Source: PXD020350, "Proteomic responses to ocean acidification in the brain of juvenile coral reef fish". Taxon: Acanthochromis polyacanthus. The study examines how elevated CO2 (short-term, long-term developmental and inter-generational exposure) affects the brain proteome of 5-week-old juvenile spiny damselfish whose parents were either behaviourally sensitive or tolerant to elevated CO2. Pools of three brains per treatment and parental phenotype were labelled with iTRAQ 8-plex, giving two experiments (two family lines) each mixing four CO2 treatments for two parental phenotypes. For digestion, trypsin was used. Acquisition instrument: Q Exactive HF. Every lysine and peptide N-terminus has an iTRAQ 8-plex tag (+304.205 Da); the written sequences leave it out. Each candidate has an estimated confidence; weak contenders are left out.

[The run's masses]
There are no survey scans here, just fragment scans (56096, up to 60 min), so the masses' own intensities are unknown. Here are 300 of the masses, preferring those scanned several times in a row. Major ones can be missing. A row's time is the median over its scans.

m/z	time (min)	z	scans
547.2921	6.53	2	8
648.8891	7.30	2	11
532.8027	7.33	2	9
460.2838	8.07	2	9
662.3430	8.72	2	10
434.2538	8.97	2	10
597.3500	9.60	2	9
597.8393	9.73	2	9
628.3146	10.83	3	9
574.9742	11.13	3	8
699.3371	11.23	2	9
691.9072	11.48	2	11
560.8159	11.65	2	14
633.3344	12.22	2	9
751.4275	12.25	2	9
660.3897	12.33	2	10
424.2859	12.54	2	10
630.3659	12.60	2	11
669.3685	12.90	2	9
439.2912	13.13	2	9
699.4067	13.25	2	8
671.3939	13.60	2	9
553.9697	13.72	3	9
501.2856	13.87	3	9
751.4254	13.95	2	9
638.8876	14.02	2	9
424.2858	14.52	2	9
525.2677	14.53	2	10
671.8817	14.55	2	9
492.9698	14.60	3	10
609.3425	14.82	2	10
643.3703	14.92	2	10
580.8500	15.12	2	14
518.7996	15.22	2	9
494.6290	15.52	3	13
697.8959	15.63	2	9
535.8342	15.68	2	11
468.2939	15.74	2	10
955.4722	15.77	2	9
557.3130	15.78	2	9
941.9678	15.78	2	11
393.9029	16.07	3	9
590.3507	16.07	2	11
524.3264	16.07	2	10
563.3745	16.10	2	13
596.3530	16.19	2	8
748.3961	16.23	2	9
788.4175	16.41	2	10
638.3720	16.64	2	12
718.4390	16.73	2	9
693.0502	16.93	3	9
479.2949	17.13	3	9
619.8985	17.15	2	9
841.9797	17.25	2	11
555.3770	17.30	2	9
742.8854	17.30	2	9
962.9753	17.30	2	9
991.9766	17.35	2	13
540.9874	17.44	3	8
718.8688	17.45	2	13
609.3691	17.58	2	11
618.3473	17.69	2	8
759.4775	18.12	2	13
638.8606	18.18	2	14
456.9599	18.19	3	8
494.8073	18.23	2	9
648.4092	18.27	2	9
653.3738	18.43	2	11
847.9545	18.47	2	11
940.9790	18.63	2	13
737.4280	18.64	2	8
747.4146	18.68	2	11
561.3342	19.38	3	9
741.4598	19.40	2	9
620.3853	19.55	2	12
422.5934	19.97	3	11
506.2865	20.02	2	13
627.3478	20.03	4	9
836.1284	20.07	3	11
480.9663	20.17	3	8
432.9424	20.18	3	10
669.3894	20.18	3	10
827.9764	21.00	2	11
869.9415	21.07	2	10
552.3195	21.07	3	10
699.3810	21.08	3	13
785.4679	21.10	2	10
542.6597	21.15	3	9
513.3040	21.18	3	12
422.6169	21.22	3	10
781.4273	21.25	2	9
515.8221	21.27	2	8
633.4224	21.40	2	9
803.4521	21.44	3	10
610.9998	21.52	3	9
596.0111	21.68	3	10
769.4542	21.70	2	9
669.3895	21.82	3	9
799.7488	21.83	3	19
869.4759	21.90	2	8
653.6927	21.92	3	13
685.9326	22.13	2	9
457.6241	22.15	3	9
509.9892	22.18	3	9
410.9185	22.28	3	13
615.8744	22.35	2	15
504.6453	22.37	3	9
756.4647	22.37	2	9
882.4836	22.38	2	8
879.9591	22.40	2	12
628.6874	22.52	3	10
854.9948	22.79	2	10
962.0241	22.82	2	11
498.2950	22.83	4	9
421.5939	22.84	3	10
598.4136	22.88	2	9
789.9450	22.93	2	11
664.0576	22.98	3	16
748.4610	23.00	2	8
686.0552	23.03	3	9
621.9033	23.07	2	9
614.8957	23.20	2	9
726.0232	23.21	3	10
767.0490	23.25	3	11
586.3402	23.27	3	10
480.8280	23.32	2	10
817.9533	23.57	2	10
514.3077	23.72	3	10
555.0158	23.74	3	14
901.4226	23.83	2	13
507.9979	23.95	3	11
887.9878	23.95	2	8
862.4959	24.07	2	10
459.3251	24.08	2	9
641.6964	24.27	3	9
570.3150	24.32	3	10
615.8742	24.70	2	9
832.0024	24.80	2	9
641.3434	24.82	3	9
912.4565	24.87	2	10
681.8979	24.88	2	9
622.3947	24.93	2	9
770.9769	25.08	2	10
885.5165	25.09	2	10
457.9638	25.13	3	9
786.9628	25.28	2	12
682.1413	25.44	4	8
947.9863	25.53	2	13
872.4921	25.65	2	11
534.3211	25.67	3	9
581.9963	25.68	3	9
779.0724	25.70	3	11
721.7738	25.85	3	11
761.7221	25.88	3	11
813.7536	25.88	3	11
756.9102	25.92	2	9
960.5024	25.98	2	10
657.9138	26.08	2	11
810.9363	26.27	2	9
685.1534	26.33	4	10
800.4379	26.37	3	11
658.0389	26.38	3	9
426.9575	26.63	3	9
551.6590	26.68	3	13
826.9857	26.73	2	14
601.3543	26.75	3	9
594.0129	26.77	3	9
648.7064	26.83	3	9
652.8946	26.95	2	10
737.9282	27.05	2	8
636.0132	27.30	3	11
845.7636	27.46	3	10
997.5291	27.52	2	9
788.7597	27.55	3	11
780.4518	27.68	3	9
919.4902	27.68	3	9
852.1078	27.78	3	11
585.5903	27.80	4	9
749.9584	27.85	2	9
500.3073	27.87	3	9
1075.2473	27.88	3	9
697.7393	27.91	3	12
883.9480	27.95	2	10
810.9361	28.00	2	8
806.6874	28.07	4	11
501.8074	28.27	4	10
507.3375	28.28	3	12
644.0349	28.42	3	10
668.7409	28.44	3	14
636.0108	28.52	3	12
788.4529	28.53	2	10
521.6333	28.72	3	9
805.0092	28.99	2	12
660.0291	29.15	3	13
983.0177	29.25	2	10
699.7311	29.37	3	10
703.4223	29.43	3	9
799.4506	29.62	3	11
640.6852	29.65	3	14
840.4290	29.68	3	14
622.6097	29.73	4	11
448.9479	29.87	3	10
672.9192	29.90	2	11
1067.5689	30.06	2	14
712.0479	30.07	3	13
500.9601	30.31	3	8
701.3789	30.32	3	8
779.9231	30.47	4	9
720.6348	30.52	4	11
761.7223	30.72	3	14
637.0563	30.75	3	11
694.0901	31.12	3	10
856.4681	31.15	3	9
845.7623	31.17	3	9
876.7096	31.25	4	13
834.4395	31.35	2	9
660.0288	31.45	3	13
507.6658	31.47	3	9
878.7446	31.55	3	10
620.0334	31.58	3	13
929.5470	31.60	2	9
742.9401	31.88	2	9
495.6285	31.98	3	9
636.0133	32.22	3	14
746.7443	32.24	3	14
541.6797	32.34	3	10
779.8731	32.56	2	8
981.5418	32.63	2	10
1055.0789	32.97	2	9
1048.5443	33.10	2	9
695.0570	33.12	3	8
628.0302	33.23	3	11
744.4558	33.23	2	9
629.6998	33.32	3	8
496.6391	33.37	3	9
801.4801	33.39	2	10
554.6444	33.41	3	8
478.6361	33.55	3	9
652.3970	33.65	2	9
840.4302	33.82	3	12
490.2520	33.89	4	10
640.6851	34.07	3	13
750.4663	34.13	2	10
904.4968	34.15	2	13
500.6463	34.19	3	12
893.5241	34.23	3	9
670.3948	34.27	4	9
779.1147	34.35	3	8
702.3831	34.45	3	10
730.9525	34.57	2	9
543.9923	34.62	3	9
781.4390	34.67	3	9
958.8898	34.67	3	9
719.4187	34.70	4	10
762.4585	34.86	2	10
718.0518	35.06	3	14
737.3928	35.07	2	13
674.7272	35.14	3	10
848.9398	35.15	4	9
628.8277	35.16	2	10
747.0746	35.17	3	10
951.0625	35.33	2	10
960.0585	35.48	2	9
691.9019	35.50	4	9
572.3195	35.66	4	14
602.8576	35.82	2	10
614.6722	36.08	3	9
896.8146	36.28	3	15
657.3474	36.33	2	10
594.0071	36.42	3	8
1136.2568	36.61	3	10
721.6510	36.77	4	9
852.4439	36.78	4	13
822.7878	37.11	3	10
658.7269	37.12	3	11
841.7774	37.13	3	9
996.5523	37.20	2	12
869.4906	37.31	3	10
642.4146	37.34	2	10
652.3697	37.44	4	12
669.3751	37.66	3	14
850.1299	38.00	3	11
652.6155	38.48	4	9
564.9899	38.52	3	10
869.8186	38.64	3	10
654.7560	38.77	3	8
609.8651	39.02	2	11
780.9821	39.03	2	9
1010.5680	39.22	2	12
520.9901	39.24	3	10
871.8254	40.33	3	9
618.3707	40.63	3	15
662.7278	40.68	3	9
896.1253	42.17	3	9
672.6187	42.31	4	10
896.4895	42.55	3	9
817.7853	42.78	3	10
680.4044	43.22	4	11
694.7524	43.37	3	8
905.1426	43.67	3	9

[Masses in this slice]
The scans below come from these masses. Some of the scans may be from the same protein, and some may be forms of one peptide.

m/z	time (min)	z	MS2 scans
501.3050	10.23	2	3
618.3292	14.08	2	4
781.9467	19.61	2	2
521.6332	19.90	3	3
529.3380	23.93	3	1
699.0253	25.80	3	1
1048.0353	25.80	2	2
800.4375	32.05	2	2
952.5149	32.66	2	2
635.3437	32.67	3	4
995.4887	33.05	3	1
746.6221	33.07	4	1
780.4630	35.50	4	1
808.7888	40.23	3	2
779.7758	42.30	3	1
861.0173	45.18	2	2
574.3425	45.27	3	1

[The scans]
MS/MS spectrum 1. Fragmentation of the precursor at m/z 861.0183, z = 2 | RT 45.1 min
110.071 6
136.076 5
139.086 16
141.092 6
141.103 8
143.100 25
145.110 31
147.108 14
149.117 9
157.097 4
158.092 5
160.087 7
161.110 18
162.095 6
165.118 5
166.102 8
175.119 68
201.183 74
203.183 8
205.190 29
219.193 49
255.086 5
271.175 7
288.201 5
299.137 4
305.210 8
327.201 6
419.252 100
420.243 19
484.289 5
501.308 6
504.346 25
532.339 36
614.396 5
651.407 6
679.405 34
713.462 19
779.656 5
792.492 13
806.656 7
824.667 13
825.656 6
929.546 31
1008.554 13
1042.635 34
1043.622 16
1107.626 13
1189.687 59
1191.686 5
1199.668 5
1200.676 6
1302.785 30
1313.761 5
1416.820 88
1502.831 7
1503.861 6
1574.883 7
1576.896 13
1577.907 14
Assigned peaks:
- 175.12: y1 +R
- 288.20: y2 +I
- 501.31: y4 +NV
- 614.40: y5 +L
- 713.46: y6 +V
- 929.55: y8 +SE
- 1042.64: y9 +L
- 1189.69: y10 +F
- 1302.79: y11 +L
- 419.25: b1 +N
- 532.34: b2 +L
- 679.41: b3 +F
- 792.49: b4 +L
- 1008.55: b6 +SE
- 1107.63: b7 +V
- 158.09: y1-NH3
- 271.18: y2-NH3
- 484.29: y4-NH3
- 1416.82: b10-NH3
- 504.35: a2
- 651.41: a3
- 327.20: internal-VLN
- 305.21: tag ion
Likeliest peptide: NLFLSEVLNVIR [99%]
Source protein: 4-aminobutyrate aminotransferase, mitochondrial (A0A3Q1G5L0)

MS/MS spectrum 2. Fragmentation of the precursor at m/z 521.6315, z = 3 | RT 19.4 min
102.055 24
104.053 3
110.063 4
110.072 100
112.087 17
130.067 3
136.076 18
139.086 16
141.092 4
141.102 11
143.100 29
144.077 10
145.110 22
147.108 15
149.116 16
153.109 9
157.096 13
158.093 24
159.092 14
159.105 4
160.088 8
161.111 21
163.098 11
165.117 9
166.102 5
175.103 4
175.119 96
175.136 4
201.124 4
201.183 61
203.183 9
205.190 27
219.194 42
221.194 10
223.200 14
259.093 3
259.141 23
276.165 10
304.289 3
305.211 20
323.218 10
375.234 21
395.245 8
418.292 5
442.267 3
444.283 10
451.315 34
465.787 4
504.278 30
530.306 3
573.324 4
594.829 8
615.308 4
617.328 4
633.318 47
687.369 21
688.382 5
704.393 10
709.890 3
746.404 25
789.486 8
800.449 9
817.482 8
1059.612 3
Assigned peaks:
- 175.12: y1 +R
- 276.17: y2 +T
- 375.23: y3 +V
- 504.28: y4 +E
- 633.32: y5 +E
- 746.40: y6 +L
- 704.39: b3 +REN
- 817.48: b4 +L
- 465.79: b5++ +L
- 1059.61: b6 +E
- 530.31: b6++
- 594.83: b7++ +E
- 158.09: y1-NH3
- 259.14: y2-NH3
- 615.31: y5-H2O
- 573.32: b2-NH3
- 687.37: b3-NH3
- 800.45: b4-NH3
- 789.49: a4
- 102.06: immonium E
- 112.09: immonium R-NH3
- 305.21: tag ion
Likeliest peptide: RENLLEEVTR [99%]
Source protein: 4-aminobutyrate aminotransferase, mitochondrial (A0A3Q1G5L0)

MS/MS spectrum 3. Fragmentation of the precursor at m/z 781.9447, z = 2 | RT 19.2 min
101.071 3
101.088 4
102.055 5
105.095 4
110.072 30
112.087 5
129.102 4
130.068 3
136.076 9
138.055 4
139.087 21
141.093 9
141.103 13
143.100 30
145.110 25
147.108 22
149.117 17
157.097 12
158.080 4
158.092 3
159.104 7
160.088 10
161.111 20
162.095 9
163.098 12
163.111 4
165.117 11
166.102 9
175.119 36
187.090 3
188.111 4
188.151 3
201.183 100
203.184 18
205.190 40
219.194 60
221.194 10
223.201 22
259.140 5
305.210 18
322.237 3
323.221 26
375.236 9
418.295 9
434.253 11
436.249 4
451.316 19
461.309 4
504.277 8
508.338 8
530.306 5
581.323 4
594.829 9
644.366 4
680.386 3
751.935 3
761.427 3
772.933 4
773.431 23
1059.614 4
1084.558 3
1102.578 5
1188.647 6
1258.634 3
The same neutral mass as scan 2, at another charge and at about the same time. Recurring here: scan 2's b6, b6++, b7++, y1, y3 and y4.
Assigned peaks:
- 175.12: y1 +R
- 375.24: y3 +VT
- 504.28: y4 +E
- 1102.58: y9
- 461.31: b1 +R
- 1059.61: b6
- 530.31: b6++
- 1188.65: b7 +E
- 594.83: b7++
- 644.37: b8++ +V
- 158.09: y1-NH3
- 259.14: y2-NH3
- 1084.56: y9-H2O
- 772.93: precursor-H2O++
- 773.43: precursor-NH3++
- 102.06: immonium E
- 112.09: immonium R-NH3
Likeliest peptide: RENLLEEVTR [99%]
Source protein: 4-aminobutyrate aminotransferase, mitochondrial (A0A3Q1G5L0)

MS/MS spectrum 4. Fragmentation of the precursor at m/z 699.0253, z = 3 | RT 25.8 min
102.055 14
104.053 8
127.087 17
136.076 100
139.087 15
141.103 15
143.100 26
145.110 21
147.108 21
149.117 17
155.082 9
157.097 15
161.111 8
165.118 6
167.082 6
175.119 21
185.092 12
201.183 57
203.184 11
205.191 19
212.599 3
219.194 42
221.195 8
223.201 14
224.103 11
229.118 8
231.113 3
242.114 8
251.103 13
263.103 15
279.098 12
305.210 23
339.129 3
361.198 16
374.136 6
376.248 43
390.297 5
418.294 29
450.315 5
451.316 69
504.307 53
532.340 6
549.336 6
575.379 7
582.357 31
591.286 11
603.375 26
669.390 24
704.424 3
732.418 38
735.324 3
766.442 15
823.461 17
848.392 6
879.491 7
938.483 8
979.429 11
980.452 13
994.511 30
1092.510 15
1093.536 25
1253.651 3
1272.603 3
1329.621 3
Assigned peaks:
- 451.32: y1 +K
- 582.36: y2 +M
- 669.39: y3 +S
- 766.44: y4 +P
- 823.46: y5 +G
- 938.48: y6 +D
- 376.25: b1 +A
- 504.31: b2 +Q
- 603.38: b3 +V
- 732.42: b4 +E
- 879.49: b5 +F
- 994.51: b6 +D
- 1272.60: b8 +YD
- 1329.62: b9 +G
- 575.38: a3
- 704.42: a4
- 127.09: internal-GP-CO
- 155.08: internal-GP
- 157.10: internal-PS-CO
- 167.08: internal-PS-H2O
- 185.09: internal-PS
- 224.10: internal-GPS-H2O
- 229.12: internal-VE
- 242.11: internal-GPS
- 251.10: internal-DY-CO
- 263.10: internal-FD
- 279.10: internal-DY
- 102.06: immonium E
- 104.05: immonium M
- 136.08: immonium Y
- 305.21: tag ion
Likeliest peptide: AQVEFDYDGPSMK [99%]
Source protein: 4-aminobutyrate aminotransferase, mitochondrial (A0A3Q1G5L0)

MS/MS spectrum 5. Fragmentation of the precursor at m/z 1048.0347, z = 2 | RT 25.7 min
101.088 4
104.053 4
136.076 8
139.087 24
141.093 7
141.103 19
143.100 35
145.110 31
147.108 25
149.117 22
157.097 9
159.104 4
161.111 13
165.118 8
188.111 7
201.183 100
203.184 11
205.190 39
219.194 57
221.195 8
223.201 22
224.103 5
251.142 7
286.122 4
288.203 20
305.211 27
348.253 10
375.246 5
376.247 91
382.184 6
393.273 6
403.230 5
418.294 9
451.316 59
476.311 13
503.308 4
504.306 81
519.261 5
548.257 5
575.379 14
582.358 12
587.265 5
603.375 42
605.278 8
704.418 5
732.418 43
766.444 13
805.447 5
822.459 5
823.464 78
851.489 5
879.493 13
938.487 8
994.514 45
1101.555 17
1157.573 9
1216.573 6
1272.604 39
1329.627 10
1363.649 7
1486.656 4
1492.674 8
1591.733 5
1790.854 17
The same neutral mass as scan 4, in a different charge state and at about the same time. Recurring here: scan 4's b6, b8, b9, y1, y2, y4, y5 and y6.
Assigned peaks:
- 451.32: y1 +K
- 582.36: y2 +M
- 766.44: y4 +PS
- 823.46: y5 +G
- 938.49: y6 +D
- 1101.56: y7 +Y
- 1216.57: y8 +D
- 1363.65: y9 +F
- 1492.67: y10 +E
- 376.25: b1 +A
- 504.31: b2 +Q
- 603.38: b3 +V
- 732.42: b4 +E
- 879.49: b5 +F
- 994.51: b6 +D
- 1157.57: b7 +Y
- 1272.60: b8 +D
- 1329.63: b9 +G
- 805.45: y5-H2O
- 348.25: a1
- 476.31: a2
- 575.38: a3
- 704.42: a4
- 851.49: a5
- 104.05: immonium M
- 136.08: immonium Y
- 305.21: tag ion
Likeliest peptide: AQVEFDYDGPSMK [99%]
Source protein: 4-aminobutyrate aminotransferase, mitochondrial (A0A3Q1G5L0)

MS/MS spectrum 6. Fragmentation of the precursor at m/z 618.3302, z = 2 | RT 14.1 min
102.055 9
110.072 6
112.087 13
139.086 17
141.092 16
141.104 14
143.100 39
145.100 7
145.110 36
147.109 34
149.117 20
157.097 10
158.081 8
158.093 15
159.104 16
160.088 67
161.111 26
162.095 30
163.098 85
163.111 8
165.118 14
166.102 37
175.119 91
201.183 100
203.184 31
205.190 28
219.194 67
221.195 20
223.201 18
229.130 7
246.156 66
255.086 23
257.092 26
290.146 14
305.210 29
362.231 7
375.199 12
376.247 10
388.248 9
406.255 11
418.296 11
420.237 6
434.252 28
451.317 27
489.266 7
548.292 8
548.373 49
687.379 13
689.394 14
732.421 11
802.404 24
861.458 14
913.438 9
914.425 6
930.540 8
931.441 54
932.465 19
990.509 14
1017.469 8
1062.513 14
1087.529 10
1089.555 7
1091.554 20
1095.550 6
Assigned peaks:
- 175.12: y1 +R
- 246.16: y2 +A
- 375.20: y3 +E
- 802.40: y7
- 434.25: b1 +E
- 548.29: b2 +N
- 732.42: b4 +AL
- 861.46: b5 +E
- 990.51: b6 +E
- 158.09: y1-NH3
- 229.13: y2-NH3
- 406.26: a1
- 102.06: immonium E
- 112.09: immonium R-NH3
- 305.21: tag ion
Likeliest peptide: ENALEEAR [99%]
Source protein: 4-aminobutyrate aminotransferase, mitochondrial (A0A3Q1G5L0)

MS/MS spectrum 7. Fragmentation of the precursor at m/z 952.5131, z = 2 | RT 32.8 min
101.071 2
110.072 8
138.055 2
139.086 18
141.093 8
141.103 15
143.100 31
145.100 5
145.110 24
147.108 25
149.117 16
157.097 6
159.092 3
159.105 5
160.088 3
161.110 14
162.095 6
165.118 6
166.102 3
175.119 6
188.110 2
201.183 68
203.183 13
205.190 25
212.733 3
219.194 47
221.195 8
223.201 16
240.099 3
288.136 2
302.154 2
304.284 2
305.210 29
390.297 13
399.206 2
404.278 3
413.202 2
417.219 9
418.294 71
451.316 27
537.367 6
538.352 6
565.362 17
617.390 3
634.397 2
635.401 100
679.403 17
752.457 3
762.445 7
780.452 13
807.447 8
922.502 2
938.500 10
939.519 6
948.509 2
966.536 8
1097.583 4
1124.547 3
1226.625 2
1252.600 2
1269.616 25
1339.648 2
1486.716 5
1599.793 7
Assigned peaks:
- 451.32: y1 +K
- 538.35: y2 +S
- 635.40: y3 +P
- 807.45: y5 +GD
- 938.50: y6 +M
- 1339.65: y9 +NTW
- 1486.72: y10 +F
- 418.29: b1 +I
- 565.36: b2 +F
- 679.40: b3 +N
- 780.45: b4 +T
- 966.54: b5 +W
- 1097.58: b6 +M
- 1269.62: b8 +GD
- 617.39: y3-H2O
- 762.45: b4-H2O
- 948.51: b5-H2O
- 1252.60: b8-NH3
- 390.30: a1
- 537.37: a2
- 752.46: a4
- 159.09: immonium W
- 305.21: tag ion
Likeliest peptide: IFNTWMGDPSK [99%]
Source protein: 4-aminobutyrate aminotransferase, mitochondrial (A0A3Q1G5L0)

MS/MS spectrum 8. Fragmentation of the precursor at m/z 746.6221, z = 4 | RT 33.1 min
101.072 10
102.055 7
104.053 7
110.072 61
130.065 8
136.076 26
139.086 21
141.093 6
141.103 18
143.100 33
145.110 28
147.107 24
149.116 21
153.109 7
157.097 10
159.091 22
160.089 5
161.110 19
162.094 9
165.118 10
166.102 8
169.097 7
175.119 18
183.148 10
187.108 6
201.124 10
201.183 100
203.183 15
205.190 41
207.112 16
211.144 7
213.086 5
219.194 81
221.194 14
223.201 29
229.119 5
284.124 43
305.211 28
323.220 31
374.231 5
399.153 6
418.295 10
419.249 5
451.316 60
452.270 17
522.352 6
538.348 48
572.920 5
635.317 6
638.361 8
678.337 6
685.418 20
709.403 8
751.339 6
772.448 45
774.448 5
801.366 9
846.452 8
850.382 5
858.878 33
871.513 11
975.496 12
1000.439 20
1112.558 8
Assigned peaks:
- 451.32: y1 +K
- 538.35: y2 +S
- 685.42: y3 +F
- 772.45: y4 +S
- 871.51: y5 +V
- 638.36: b2 +FW
- 709.40: b3 +A
- 846.45: b4 +H
- 975.50: b5 +E
- 1112.56: b6 +H
- 678.34: b8++ +WG
- 801.37: b10++ +MD
- 858.88: b11++ +D
- 572.92: b11+++
- 1000.44: b14++ +PAD
- 284.12: internal-DPA
- 399.15: internal-DDPA
- 102.06: immonium E
- 104.05: immonium M
- 110.07: immonium H
- 159.09: immonium W
- 305.21: tag ion
Likeliest peptide: FWAHEHWGMDDPADIVSFSK [99%]
Source protein: 4-aminobutyrate aminotransferase, mitochondrial (A0A3Q1G5L0)

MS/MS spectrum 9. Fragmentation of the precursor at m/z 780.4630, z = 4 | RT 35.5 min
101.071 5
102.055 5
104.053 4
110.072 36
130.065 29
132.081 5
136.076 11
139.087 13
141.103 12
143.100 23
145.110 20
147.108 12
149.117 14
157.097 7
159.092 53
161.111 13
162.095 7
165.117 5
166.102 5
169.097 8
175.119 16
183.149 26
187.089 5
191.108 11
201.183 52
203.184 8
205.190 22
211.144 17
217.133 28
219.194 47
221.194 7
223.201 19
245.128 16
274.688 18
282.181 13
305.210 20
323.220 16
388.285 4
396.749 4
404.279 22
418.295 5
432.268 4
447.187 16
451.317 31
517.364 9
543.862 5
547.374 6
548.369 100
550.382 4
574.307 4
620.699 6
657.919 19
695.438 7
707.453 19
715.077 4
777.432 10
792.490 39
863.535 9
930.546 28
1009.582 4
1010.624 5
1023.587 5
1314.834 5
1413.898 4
Assigned peaks:
- 451.32: y1 +K
- 548.37: y2 +P
- 274.69: y2++
- 695.44: y3 +F
- 792.49: y4 +P
- 396.75: y4++
- 863.54: y5 +A
- 432.27: y5++
- 404.28: b1 +V
- 517.36: b2 +I
- 543.86: b4++ +HK
- 1314.83: b6 +LD
- 657.92: b6++
- 1413.90: b7 +V
- 707.45: b7++
- 930.55: b11++
- 620.70: b11+++
- 1023.59: b12++ +W
- 715.08: b13+++ +P
- 141.10: internal-AP-CO
- 169.10: internal-AP
- 183.15: internal-PI-CO
- 211.14: internal-PI
- 217.13: internal-PF-CO
- 245.13: internal-PF
- 282.18: internal-PIA
- 447.19: internal-PSFD
- 110.07: immonium H
- 159.09: immonium W
- 305.21: tag ion
Likeliest peptide: VIHKLDVPSFDWPIAPFPK [99%]
Source protein: 4-aminobutyrate aminotransferase, mitochondrial (A0A3Q1G5L0)

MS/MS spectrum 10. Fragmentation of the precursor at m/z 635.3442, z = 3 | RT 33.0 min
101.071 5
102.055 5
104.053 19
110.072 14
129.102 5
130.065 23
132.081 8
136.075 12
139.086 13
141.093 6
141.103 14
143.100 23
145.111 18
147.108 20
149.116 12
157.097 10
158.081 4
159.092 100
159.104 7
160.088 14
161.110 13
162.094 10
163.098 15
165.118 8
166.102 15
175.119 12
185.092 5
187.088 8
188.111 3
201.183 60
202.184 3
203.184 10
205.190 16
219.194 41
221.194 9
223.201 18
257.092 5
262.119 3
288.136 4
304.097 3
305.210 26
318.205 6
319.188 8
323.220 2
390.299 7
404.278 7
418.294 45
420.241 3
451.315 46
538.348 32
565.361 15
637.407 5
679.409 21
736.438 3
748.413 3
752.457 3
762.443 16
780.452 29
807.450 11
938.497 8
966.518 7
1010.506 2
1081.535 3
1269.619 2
Same neutral mass as scan 7, at another charge and at about the same time. The peaks in common include that scan's b3, b4, b5, b8, y1, y2, y5 and y6.
Assigned peaks:
- 451.32: y1 +K
- 538.35: y2 +S
- 318.21: y3++ +P
- 807.45: y5 +GD
- 938.50: y6 +M
- 418.29: b1 +I
- 565.36: b2 +F
- 679.41: b3 +N
- 780.45: b4 +T
- 966.52: b5 +W
- 1269.62: b8 +MGD
- 762.44: b4-H2O
- 390.30: a1
- 752.46: a4
- 157.10: internal-PS-CO
- 185.09: internal-PS
- 262.12: internal-FN
- 304.10: internal-MGD
- 104.05: immonium M
- 159.09: immonium W
- 305.21: tag ion
Likeliest peptide: IFNTWMGDPSK [99%]
Source protein: 4-aminobutyrate aminotransferase, mitochondrial (A0A3Q1G5L0)

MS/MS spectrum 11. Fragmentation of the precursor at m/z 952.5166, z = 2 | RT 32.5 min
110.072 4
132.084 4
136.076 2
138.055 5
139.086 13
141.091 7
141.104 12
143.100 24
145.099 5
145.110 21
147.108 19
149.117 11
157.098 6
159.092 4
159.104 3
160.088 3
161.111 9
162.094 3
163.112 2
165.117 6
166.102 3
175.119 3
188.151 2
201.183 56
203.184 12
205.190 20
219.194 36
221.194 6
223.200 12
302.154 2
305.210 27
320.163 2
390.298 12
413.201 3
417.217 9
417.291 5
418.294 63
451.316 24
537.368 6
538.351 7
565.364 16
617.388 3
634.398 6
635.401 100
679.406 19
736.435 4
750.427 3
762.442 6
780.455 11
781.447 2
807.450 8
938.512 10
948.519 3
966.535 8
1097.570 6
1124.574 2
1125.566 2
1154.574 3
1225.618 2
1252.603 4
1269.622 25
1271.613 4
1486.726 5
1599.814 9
The same precursor as scan 7 and at about the same time. The peaks in common include that scan's b5, b6, b8, y1, y2, y3, y5 and y10.
Assigned peaks:
- 451.32: y1 +K
- 538.35: y2 +S
- 635.40: y3 +P
- 750.43: y4 +D
- 807.45: y5 +G
- 1124.57: y7 +WM
- 1225.62: y8 +T
- 1486.73: y10 +FN
- 418.29: b1 +I
- 565.36: b2 +F
- 679.41: b3 +N
- 780.46: b4 +T
- 966.54: b5 +W
- 1097.57: b6 +M
- 1269.62: b8 +GD
- 617.39: y3-H2O
- 762.44: b4-H2O
- 948.52: b5-H2O
- 1252.60: b8-NH3
- 390.30: a1
- 537.37: a2
- 159.09: immonium W
- 305.21: tag ion
Likeliest peptide: IFNTWMGDPSK [99%]
Source protein: 4-aminobutyrate aminotransferase, mitochondrial (A0A3Q1G5L0)

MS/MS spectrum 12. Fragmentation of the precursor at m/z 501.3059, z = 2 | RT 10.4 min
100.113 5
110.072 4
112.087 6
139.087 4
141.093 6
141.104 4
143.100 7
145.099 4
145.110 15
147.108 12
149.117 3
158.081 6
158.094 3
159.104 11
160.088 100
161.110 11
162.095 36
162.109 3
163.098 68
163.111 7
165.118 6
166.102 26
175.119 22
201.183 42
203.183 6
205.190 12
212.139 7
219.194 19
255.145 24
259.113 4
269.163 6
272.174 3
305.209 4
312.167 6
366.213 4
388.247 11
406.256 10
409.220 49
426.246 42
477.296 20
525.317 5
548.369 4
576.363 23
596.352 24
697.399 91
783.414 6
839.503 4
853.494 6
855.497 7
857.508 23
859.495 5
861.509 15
Assigned peaks:
- 175.12: y1 +R
- 272.17: y2 +P
- 426.25: y4 +PG
- 525.32: y5 +V
- 596.35: y6 +A
- 406.26: b1 +T
- 477.30: b2 +A
- 576.36: b3 +V
- 158.09: y1-NH3
- 255.15: y2-NH3
- 312.17: y3-NH3
- 409.22: y4-NH3
- 548.37: a3
- 112.09: immonium R-NH3
Likeliest peptide: TAVPGPR [98%]
Source protein: 4-aminobutyrate aminotransferase, mitochondrial (A0A3Q1G5L0)

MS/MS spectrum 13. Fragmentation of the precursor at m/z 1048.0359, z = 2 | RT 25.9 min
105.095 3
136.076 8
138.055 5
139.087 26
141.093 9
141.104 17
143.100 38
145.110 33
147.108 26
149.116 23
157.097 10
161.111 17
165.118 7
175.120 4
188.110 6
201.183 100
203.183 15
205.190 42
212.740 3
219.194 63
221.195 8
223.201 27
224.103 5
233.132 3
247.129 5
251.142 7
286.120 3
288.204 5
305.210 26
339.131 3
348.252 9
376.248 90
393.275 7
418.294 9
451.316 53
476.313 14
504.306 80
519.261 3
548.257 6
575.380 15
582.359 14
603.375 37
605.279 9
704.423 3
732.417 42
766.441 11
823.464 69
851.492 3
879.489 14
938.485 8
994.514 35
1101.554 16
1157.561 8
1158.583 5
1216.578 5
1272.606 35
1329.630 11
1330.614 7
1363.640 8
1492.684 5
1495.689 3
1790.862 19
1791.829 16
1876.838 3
The same precursor as scan 5 and at about the same time. Recurring here: that scan's y2, y4, y5, y6, y7, y8, y9 and y10.
Assigned peaks:
- 451.32: y1 +K
- 582.36: y2 +M
- 766.44: y4 +PS
- 823.46: y5 +G
- 938.49: y6 +D
- 1101.55: y7 +Y
- 1216.58: y8 +D
- 1363.64: y9 +F
- 1492.68: y10 +E
- 376.25: b1 +A
- 504.31: b2 +Q
- 603.38: b3 +V
- 732.42: b4 +E
- 879.49: b5 +F
- 994.51: b6 +D
- 1157.56: b7 +Y
- 1272.61: b8 +D
- 1329.63: b9 +G
- 1495.69: b11-H2O
- 348.25: a1
- 476.31: a2
- 575.38: a3
- 704.42: a4
- 851.49: a5
- 136.08: immonium Y
- 305.21: tag ion
Likeliest peptide: AQVEFDYDGPSMK [99%]
Source protein: 4-aminobutyrate aminotransferase, mitochondrial (A0A3Q1G5L0)

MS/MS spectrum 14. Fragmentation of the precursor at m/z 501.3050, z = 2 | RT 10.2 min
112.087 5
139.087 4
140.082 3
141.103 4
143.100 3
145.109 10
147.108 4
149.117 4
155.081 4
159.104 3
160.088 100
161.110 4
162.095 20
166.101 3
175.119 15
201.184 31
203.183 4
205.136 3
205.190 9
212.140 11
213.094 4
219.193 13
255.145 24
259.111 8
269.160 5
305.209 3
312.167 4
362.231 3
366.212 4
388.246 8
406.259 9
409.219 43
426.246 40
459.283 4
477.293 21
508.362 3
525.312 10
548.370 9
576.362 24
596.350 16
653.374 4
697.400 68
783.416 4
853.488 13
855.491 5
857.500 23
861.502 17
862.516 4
Same precursor as scan 12 and at about the same time. The peaks in common include scan 12's b1, b2, b3, y1, y4, y5 and y6.
Assigned peaks:
- 175.12: y1 +R
- 426.25: y4 +PGP
- 525.31: y5 +V
- 596.35: y6 +A
- 406.26: b1 +T
- 477.29: b2 +A
- 576.36: b3 +V
- 255.15: y2-NH3
- 312.17: y3-NH3
- 409.22: y4-NH3
- 459.28: b2-H2O
- 548.37: a3
- 112.09: immonium R-NH3
- 305.21: tag ion
Likeliest peptide: TAVPGPR [95%]
Source protein: 4-aminobutyrate aminotransferase, mitochondrial (A0A3Q1G5L0)

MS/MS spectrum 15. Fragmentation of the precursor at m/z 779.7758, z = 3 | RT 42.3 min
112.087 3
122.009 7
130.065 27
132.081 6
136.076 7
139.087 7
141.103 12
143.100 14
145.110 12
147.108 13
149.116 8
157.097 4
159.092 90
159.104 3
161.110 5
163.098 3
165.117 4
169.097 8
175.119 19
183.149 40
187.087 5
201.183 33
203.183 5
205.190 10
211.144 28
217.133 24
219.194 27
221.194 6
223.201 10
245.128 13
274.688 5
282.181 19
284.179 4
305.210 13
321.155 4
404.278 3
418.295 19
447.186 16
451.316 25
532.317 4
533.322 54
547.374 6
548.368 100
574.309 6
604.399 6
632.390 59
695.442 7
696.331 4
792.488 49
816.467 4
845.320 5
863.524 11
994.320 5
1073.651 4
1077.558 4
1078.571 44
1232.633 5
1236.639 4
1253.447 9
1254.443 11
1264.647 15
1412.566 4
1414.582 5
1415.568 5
Relative to scan 9, the neutral mass is about 781.52 Da lighter. The peaks in common include scan 9's y1, y2, y2++, y3, y4 and y5. Shifted by that mass: scan 9's b6 to 533.32 (b2 here), b7 to 632.39 (b3 here).
Assigned peaks:
- 451.32: y1 +K
- 548.37: y2 +P
- 274.69: y2++
- 695.44: y3 +F
- 792.49: y4 +P
- 863.52: y5 +A
- 418.30: b1 +L
- 533.32: b2 +D
- 632.39: b3 +V
- 816.47: b5 +PS
- 1078.57: b7 +FD
- 1264.65: b8 +W
- 604.40: a3
- 141.10: internal-AP-CO
- 169.10: internal-AP
- 183.15: internal-PI-CO
- 211.14: internal-PI
- 217.13: internal-PF-CO
- 245.13: internal-PF
- 282.18: internal-PIA
- 447.19: internal-PSFD
- 159.09: immonium W
- 305.21: tag ion
Likeliest peptide: LDVPSFDWPIAPFPK [99%]
Source protein: 4-aminobutyrate aminotransferase, mitochondrial (A0A3Q1G5L0)

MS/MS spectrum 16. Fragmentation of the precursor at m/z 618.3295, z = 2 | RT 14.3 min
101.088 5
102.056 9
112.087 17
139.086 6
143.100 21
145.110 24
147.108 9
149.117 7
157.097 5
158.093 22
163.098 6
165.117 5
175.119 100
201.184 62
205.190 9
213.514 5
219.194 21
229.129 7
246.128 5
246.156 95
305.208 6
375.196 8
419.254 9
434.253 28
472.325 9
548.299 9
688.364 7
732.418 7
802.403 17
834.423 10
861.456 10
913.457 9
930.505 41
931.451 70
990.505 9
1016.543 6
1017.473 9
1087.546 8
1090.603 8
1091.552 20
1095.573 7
The same precursor as scan 6 and at about the same time. The peaks in common include that scan's b2, b4, b5, b6, y1, y2, y3 and y7.
Assigned peaks:
- 175.12: y1 +R
- 246.16: y2 +A
- 375.20: y3 +E
- 688.36: y6 +ALE
- 802.40: y7 +N
- 434.25: b1 +E
- 548.30: b2 +N
- 732.42: b4 +AL
- 861.46: b5 +E
- 990.51: b6 +E
- 158.09: y1-NH3
- 229.13: y2-NH3
- 102.06: immonium E
- 112.09: immonium R-NH3
Likeliest peptide: ENALEEAR [99%]
Source protein: 4-aminobutyrate aminotransferase, mitochondrial (A0A3Q1G5L0)

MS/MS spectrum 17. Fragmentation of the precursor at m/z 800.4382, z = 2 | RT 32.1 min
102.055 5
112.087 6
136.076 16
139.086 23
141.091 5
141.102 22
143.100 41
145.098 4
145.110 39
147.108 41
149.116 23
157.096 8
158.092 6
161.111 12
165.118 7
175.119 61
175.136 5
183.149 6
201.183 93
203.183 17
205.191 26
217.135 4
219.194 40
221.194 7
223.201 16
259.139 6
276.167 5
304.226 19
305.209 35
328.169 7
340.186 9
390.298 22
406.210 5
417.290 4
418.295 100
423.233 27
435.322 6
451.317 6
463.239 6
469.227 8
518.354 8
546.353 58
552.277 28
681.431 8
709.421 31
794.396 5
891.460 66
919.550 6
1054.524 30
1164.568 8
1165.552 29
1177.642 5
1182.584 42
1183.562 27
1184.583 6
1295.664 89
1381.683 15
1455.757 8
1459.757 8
Assigned peaks:
- 175.12: y1 +R
- 276.17: y2 +T
- 423.23: y3 +F
- 552.28: y4 +E
- 794.40: y6 +LE
- 891.46: y7 +P
- 1054.52: y8 +Y
- 1182.58: y9 +Q
- 418.30: b1 +L
- 546.35: b2 +Q
- 709.42: b3 +Y
- 919.55: b5 +PL
- 1177.64: b7 +EE
- 158.09: y1-NH3
- 259.14: y2-NH3
- 406.21: y3-NH3
- 1164.57: y9-H2O
- 1165.55: y9-NH3
- 390.30: a1
- 518.35: a2
- 681.43: a3
- 340.19: internal-PLE
- 469.23: internal-PLEE
- 102.06: immonium E
- 112.09: immonium R-NH3
- 136.08: immonium Y
Likeliest peptide: LQYPLEEFTR [99%]
Source protein: 4-aminobutyrate aminotransferase, mitochondrial (A0A3Q1G5L0)

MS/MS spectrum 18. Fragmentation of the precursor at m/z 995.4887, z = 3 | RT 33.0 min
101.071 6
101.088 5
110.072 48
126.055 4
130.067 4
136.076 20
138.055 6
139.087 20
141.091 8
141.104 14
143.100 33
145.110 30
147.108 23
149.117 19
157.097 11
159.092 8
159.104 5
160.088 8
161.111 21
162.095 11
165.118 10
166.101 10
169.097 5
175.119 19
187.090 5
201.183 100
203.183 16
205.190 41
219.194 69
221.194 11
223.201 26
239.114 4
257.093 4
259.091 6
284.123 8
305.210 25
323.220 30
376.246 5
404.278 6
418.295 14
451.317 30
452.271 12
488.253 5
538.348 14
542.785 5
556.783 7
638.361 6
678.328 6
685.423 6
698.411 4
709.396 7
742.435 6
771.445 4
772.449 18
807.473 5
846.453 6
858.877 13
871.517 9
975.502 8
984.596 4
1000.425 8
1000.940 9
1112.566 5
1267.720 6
Assigned peaks:
- 451.32: y1 +K
- 538.35: y2 +S
- 685.42: y3 +F
- 772.45: y4 +S
- 871.52: y5 +V
- 984.60: y6 +I
- 1267.72: y9 +PAD
- 638.36: b2 +FW
- 709.40: b3 +A
- 846.45: b4 +H
- 975.50: b5 +E
- 488.25: b5++
- 1112.57: b6 +H
- 556.78: b6++
- 678.33: b8++ +WG
- 858.88: b11++ +MDD
- 1000.43: b14++ +PAD
- 284.12: internal-DPA
- 110.07: immonium H
- 159.09: immonium W
- 305.21: tag ion
Likeliest peptide: FWAHEHWGMDDPADIVSFSK picked at isotope +1 [99%]
Source protein: 4-aminobutyrate aminotransferase, mitochondrial (A0A3Q1G5L0)

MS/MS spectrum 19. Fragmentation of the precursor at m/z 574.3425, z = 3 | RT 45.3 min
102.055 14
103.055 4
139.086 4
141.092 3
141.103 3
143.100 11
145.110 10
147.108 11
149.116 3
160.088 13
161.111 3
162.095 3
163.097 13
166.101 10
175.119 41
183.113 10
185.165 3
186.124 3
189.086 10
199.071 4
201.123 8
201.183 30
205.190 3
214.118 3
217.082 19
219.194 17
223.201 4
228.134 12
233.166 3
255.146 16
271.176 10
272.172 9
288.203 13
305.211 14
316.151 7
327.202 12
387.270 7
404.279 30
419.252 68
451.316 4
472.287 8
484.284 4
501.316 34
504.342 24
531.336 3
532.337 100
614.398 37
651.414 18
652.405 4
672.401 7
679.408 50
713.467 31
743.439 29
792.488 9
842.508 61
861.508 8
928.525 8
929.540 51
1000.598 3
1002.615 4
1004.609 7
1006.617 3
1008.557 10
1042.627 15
The same neutral mass as scan 1, at another charge and at about the same time. Recurring here: that scan's b6, y1, y2, y4, y5, y6, y8 and y9.
Assigned peaks:
- 175.12: y1 +R
- 288.20: y2 +I
- 387.27: y3 +V
- 501.32: y4 +N
- 614.40: y5 +L
- 713.47: y6 +V
- 842.51: y7 +E
- 929.54: y8 +S
- 1042.63: y9 +L
- 419.25: b1 +N
- 532.34: b2 +L
- 679.41: b3 +F
- 792.49: b4 +L
- 1008.56: b6 +SE
- 271.18: y2-NH3
- 484.28: y4-NH3
- 861.51: b5-H2O
- 504.34: a2
- 651.41: a3
- 183.11: internal-LS-H2O
- 186.12: internal-NV-CO
- 189.09: internal-SE-CO
- 199.07: internal-SE-H2O
- 201.12: internal-LS
- 214.12: internal-NV
- 217.08: internal-SE
- 228.13: internal-LN
- 316.15: internal-SEV
- 327.20: internal-VLN
- 102.06: immonium E
- 305.21: tag ion
Likeliest peptide: NLFLSEVLNVIR [90%]
Source protein: 4-aminobutyrate aminotransferase, mitochondrial (A0A3Q1G5L0)

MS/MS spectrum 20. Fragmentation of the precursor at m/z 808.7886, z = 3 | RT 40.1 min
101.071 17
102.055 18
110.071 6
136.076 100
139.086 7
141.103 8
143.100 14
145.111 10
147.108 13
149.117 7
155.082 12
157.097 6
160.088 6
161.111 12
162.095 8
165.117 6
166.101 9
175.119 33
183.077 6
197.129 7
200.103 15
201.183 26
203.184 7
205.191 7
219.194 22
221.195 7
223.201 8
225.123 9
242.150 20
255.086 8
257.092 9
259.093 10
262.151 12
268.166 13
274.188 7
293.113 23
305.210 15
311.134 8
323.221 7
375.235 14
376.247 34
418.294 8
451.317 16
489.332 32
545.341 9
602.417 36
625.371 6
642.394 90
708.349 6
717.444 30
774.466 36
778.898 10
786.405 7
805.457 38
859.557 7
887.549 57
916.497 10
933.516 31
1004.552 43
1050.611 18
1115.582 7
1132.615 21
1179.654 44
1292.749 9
Assigned peaks:
- 175.12: y1 +R
- 262.15: y2 +S
- 375.24: y3 +L
- 545.34: y5 +GI
- 642.39: y6 +P
- 805.46: y7 +Y
- 933.52: y8 +Q
- 1004.55: y9 +A
- 1132.62: y10 +Q
- 376.25: b1 +A
- 489.33: b2 +L
- 602.42: b3 +L
- 717.44: b4 +N[Deamidated]
- 774.47: b5 +G
- 887.55: b6 +L
- 1050.61: b7 +Y
- 1179.65: b8 +E
- 1292.75: b9 +L
- 625.37: y6-NH3
- 1115.58: y10-NH3
- 859.56: a6
- 155.08: internal-PG
- 200.10: internal-QA
- 242.15: internal-LQ
- 268.17: internal-PGI
- 293.11: internal-YE
- 101.07: immonium Q
- 102.06: immonium E
- 136.08: immonium Y
- 305.21: tag ion
Likeliest peptide: ALLN[Deamidated]GLYELQAQYPGILSR [99%]
Source protein: 4-aminobutyrate aminotransferase, mitochondrial (A0A3Q1G5L0)

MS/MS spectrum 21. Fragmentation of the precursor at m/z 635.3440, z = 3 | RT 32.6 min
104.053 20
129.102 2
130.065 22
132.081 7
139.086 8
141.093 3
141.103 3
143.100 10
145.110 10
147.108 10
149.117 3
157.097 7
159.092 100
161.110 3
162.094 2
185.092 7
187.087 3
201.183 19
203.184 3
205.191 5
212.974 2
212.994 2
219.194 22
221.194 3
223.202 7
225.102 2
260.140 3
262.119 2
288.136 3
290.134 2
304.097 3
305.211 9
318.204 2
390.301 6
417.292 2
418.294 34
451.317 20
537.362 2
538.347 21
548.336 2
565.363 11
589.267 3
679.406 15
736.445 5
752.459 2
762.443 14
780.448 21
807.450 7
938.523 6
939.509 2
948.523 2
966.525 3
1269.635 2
Same precursor as scan 10 and at about the same time. Recurring here: that scan's b3, b4, b5, b8, y1, y2, y3++ and y5.
Assigned peaks:
- 451.32: y1 +K
- 538.35: y2 +S
- 318.20: y3++ +P
- 807.45: y5 +GD
- 418.29: b1 +I
- 565.36: b2 +F
- 679.41: b3 +N
- 780.45: b4 +T
- 966.53: b5 +W
- 1269.64: b8 +MGD
- 762.44: b4-H2O
- 948.52: b5-H2O
- 390.30: a1
- 537.36: a2
- 752.46: a4
- 157.10: internal-PS-CO
- 185.09: internal-PS
- 260.14: internal-TW-CO
- 262.12: internal-FN
- 288.14: internal-TW
- 304.10: internal-MGD
- 104.05: immonium M
- 159.09: immonium W
- 305.21: tag ion
Likeliest peptide: IFNTWMGDPSK [99%]
Source protein: 4-aminobutyrate aminotransferase, mitochondrial (A0A3Q1G5L0)

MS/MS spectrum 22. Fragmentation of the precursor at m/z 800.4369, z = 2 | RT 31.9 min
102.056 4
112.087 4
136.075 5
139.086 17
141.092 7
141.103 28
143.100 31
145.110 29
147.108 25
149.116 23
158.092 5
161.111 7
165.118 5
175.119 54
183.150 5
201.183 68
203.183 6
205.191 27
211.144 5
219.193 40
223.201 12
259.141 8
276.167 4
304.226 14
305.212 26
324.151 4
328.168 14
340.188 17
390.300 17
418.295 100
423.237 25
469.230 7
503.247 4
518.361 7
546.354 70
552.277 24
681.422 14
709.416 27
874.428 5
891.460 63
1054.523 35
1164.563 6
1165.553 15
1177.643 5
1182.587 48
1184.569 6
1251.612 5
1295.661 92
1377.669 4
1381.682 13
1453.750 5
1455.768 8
Same precursor as scan 17 and at about the same time. Recurring here: scan 17's b7, y1, y2, y3, y4, y7, y8 and y9.
Assigned peaks:
- 175.12: y1 +R
- 276.17: y2 +T
- 423.24: y3 +F
- 552.28: y4 +E
- 891.46: y7 +PLE
- 1054.52: y8 +Y
- 1182.59: y9 +Q
- 418.30: b1 +L
- 546.35: b2 +Q
- 709.42: b3 +Y
- 1177.64: b7
- 158.09: y1-NH3
- 259.14: y2-NH3
- 874.43: y7-NH3
- 1164.56: y9-H2O
- 1165.55: y9-NH3
- 390.30: a1
- 518.36: a2
- 681.42: a3
- 183.15: internal-PL-CO
- 211.14: internal-PL
- 340.19: internal-PLE
- 469.23: internal-PLEE
- 503.25: internal-YPLE
- 102.06: immonium E
- 112.09: immonium R-NH3
- 136.08: immonium Y
- 305.21: tag ion
Likeliest peptide: LQYPLEEFTR [99%]
Source protein: 4-aminobutyrate aminotransferase, mitochondrial (A0A3Q1G5L0)

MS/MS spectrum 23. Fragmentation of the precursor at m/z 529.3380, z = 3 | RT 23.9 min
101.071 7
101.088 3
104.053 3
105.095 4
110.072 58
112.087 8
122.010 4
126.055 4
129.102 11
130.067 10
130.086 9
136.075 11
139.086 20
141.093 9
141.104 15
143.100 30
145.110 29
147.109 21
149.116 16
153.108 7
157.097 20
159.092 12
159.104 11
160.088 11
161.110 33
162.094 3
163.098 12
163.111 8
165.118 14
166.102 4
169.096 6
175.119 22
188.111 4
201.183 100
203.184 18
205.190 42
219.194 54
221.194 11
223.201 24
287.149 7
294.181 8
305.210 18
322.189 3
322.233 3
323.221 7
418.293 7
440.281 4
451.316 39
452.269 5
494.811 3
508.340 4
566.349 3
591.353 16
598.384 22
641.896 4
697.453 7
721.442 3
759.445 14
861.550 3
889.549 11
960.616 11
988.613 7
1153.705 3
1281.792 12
Assigned peaks:
- 451.32: y1 +K
- 598.38: y2 +F
- 697.45: y3 +V
- 452.27: b1 +F
- 889.55: b5
- 988.61: b6 +V
- 494.81: b6++
- 591.35: b2-NH3
- 759.45: b4-NH3
- 861.55: a5
- 112.09: immonium R-NH3
- 305.21: tag ion
Likeliest peptide: FRPALVFK [90%]
Source protein: 4-aminobutyrate aminotransferase, mitochondrial (A0A3Q1G5L0)

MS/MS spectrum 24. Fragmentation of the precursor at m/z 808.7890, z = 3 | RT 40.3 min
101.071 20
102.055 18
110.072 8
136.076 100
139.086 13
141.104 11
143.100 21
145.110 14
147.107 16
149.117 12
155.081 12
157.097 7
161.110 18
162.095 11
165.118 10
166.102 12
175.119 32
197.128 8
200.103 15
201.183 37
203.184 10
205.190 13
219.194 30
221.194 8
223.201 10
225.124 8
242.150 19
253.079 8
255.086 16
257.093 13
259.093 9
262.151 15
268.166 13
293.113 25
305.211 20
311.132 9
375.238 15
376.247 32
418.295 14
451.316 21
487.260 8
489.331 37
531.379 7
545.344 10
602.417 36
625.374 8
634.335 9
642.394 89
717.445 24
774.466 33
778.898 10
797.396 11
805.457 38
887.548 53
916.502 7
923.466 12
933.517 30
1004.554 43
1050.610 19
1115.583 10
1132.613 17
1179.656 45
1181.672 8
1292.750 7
Same precursor as scan 20 and at about the same time. Shared peaks include scan 20's y2, y3, y5, y6, y7, y8, y9 and y10.
Assigned peaks:
- 175.12: y1 +R
- 262.15: y2 +S
- 375.24: y3 +L
- 545.34: y5 +GI
- 642.39: y6 +P
- 805.46: y7 +Y
- 933.52: y8 +Q
- 1004.55: y9 +A
- 1132.61: y10 +Q
- 376.25: b1 +A
- 489.33: b2 +L
- 602.42: b3 +L
- 717.45: b4 +N[Deamidated]
- 774.47: b5 +G
- 887.55: b6 +L
- 1050.61: b7 +Y
- 1179.66: b8 +E
- 1292.75: b9 +L
- 625.37: y6-NH3
- 1115.58: y10-NH3
- 155.08: internal-PG
- 200.10: internal-QA
- 242.15: internal-LQ
- 268.17: internal-PGI
- 293.11: internal-YE
- 101.07: immonium Q
- 102.06: immonium E
- 136.08: immonium Y
- 305.21: tag ion
Likeliest peptide: ALLN[Deamidated]GLYELQAQYPGILSR [99%]
Source protein: 4-aminobutyrate aminotransferase, mitochondrial (A0A3Q1G5L0)

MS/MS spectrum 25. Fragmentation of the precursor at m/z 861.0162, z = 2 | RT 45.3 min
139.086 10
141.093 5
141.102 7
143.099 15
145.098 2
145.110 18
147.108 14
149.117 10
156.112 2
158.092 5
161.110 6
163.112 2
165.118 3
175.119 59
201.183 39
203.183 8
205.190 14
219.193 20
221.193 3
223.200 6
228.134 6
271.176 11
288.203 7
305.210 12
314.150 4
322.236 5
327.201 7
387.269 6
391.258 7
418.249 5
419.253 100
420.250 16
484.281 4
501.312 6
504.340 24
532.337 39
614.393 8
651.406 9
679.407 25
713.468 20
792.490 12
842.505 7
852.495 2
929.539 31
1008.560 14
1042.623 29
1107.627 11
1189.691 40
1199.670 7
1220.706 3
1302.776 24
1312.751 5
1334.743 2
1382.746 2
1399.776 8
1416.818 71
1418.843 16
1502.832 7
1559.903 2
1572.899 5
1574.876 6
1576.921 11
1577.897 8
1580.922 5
Same precursor as scan 1 and at about the same time. Shared peaks include scan 1's y2, y4, y5, y6, y8, y9, y10 and y11.
Assigned peaks:
- 175.12: y1 +R
- 288.20: y2 +I
- 387.27: y3 +V
- 501.31: y4 +N
- 614.39: y5 +L
- 713.47: y6 +V
- 842.51: y7 +E
- 929.54: y8 +S
- 1042.62: y9 +L
- 1189.69: y10 +F
- 1302.78: y11 +L
- 419.25: b1 +N
- 532.34: b2 +L
- 679.41: b3 +F
- 792.49: b4 +L
- 1008.56: b6 +SE
- 1107.63: b7 +V
- 1220.71: b8 +L
- 1334.74: b9 +N
- 158.09: y1-NH3
- 271.18: y2-NH3
- 484.28: y4-NH3
- 1416.82: b10-NH3
- 391.26: a1
- 504.34: a2
- 651.41: a3
- 852.50: precursor-NH3++
- 228.13: internal-LN
- 327.20: internal-VLN
- 305.21: tag ion
Likeliest peptide: NLFLSEVLNVIR [99%]
Source protein: 4-aminobutyrate aminotransferase, mitochondrial (A0A3Q1G5L0)

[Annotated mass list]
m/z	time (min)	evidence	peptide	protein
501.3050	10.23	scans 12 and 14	TAVPGPR	4-aminobutyrate aminotransferase, mitochondrial (A0A3Q1G5L0)
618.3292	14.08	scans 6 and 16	ENALEEAR	4-aminobutyrate aminotransferase, mitochondrial (A0A3Q1G5L0)
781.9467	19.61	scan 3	RENLLEEVTR	4-aminobutyrate aminotransferase, mitochondrial (A0A3Q1G5L0)
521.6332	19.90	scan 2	RENLLEEVTR	4-aminobutyrate aminotransferase, mitochondrial (A0A3Q1G5L0)
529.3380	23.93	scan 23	FRPALVFK	4-aminobutyrate aminotransferase, mitochondrial (A0A3Q1G5L0)
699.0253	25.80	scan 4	AQVEFDYDGPSMK	4-aminobutyrate aminotransferase, mitochondrial (A0A3Q1G5L0)
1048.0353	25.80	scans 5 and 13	AQVEFDYDGPSMK	4-aminobutyrate aminotransferase, mitochondrial (A0A3Q1G5L0)
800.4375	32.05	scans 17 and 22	LQYPLEEFTR	4-aminobutyrate aminotransferase, mitochondrial (A0A3Q1G5L0)
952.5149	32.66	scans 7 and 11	IFNTWMGDPSK	4-aminobutyrate aminotransferase, mitochondrial (A0A3Q1G5L0)
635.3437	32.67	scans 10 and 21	IFNTWMGDPSK	4-aminobutyrate aminotransferase, mitochondrial (A0A3Q1G5L0)
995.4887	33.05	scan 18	FWAHEHWGMDDPADIVSFSK picked at isotope +1	4-aminobutyrate aminotransferase, mitochondrial (A0A3Q1G5L0)
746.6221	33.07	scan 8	FWAHEHWGMDDPADIVSFSK	4-aminobutyrate aminotransferase, mitochondrial (A0A3Q1G5L0)
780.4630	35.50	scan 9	VIHKLDVPSFDWPIAPFPK	4-aminobutyrate aminotransferase, mitochondrial (A0A3Q1G5L0)
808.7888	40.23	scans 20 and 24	ALLN[Deamidated]GLYELQAQYPGILSR	4-aminobutyrate aminotransferase, mitochondrial (A0A3Q1G5L0)
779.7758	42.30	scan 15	LDVPSFDWPIAPFPK	4-aminobutyrate aminotransferase, mitochondrial (A0A3Q1G5L0)
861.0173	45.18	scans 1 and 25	NLFLSEVLNVIR	4-aminobutyrate aminotransferase, mitochondrial (A0A3Q1G5L0)
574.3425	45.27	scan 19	NLFLSEVLNVIR	4-aminobutyrate aminotransferase, mitochondrial (A0A3Q1G5L0)

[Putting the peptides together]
- Scans 1, 2, 3, 4, 5, 6, 7, 8, 9, 10, 11, 12, 13, 14, 15, 16, 17, 18, 19, 20, 21, 22, 23, 24 and 25: 12 peptides of 4-aminobutyrate aminotransferase, mitochondrial (A0A3Q1G5L0). These scans cover residues 24-43, 211-247, 317-336, 354-386, 390-408 and 450-457 of its 476 residues.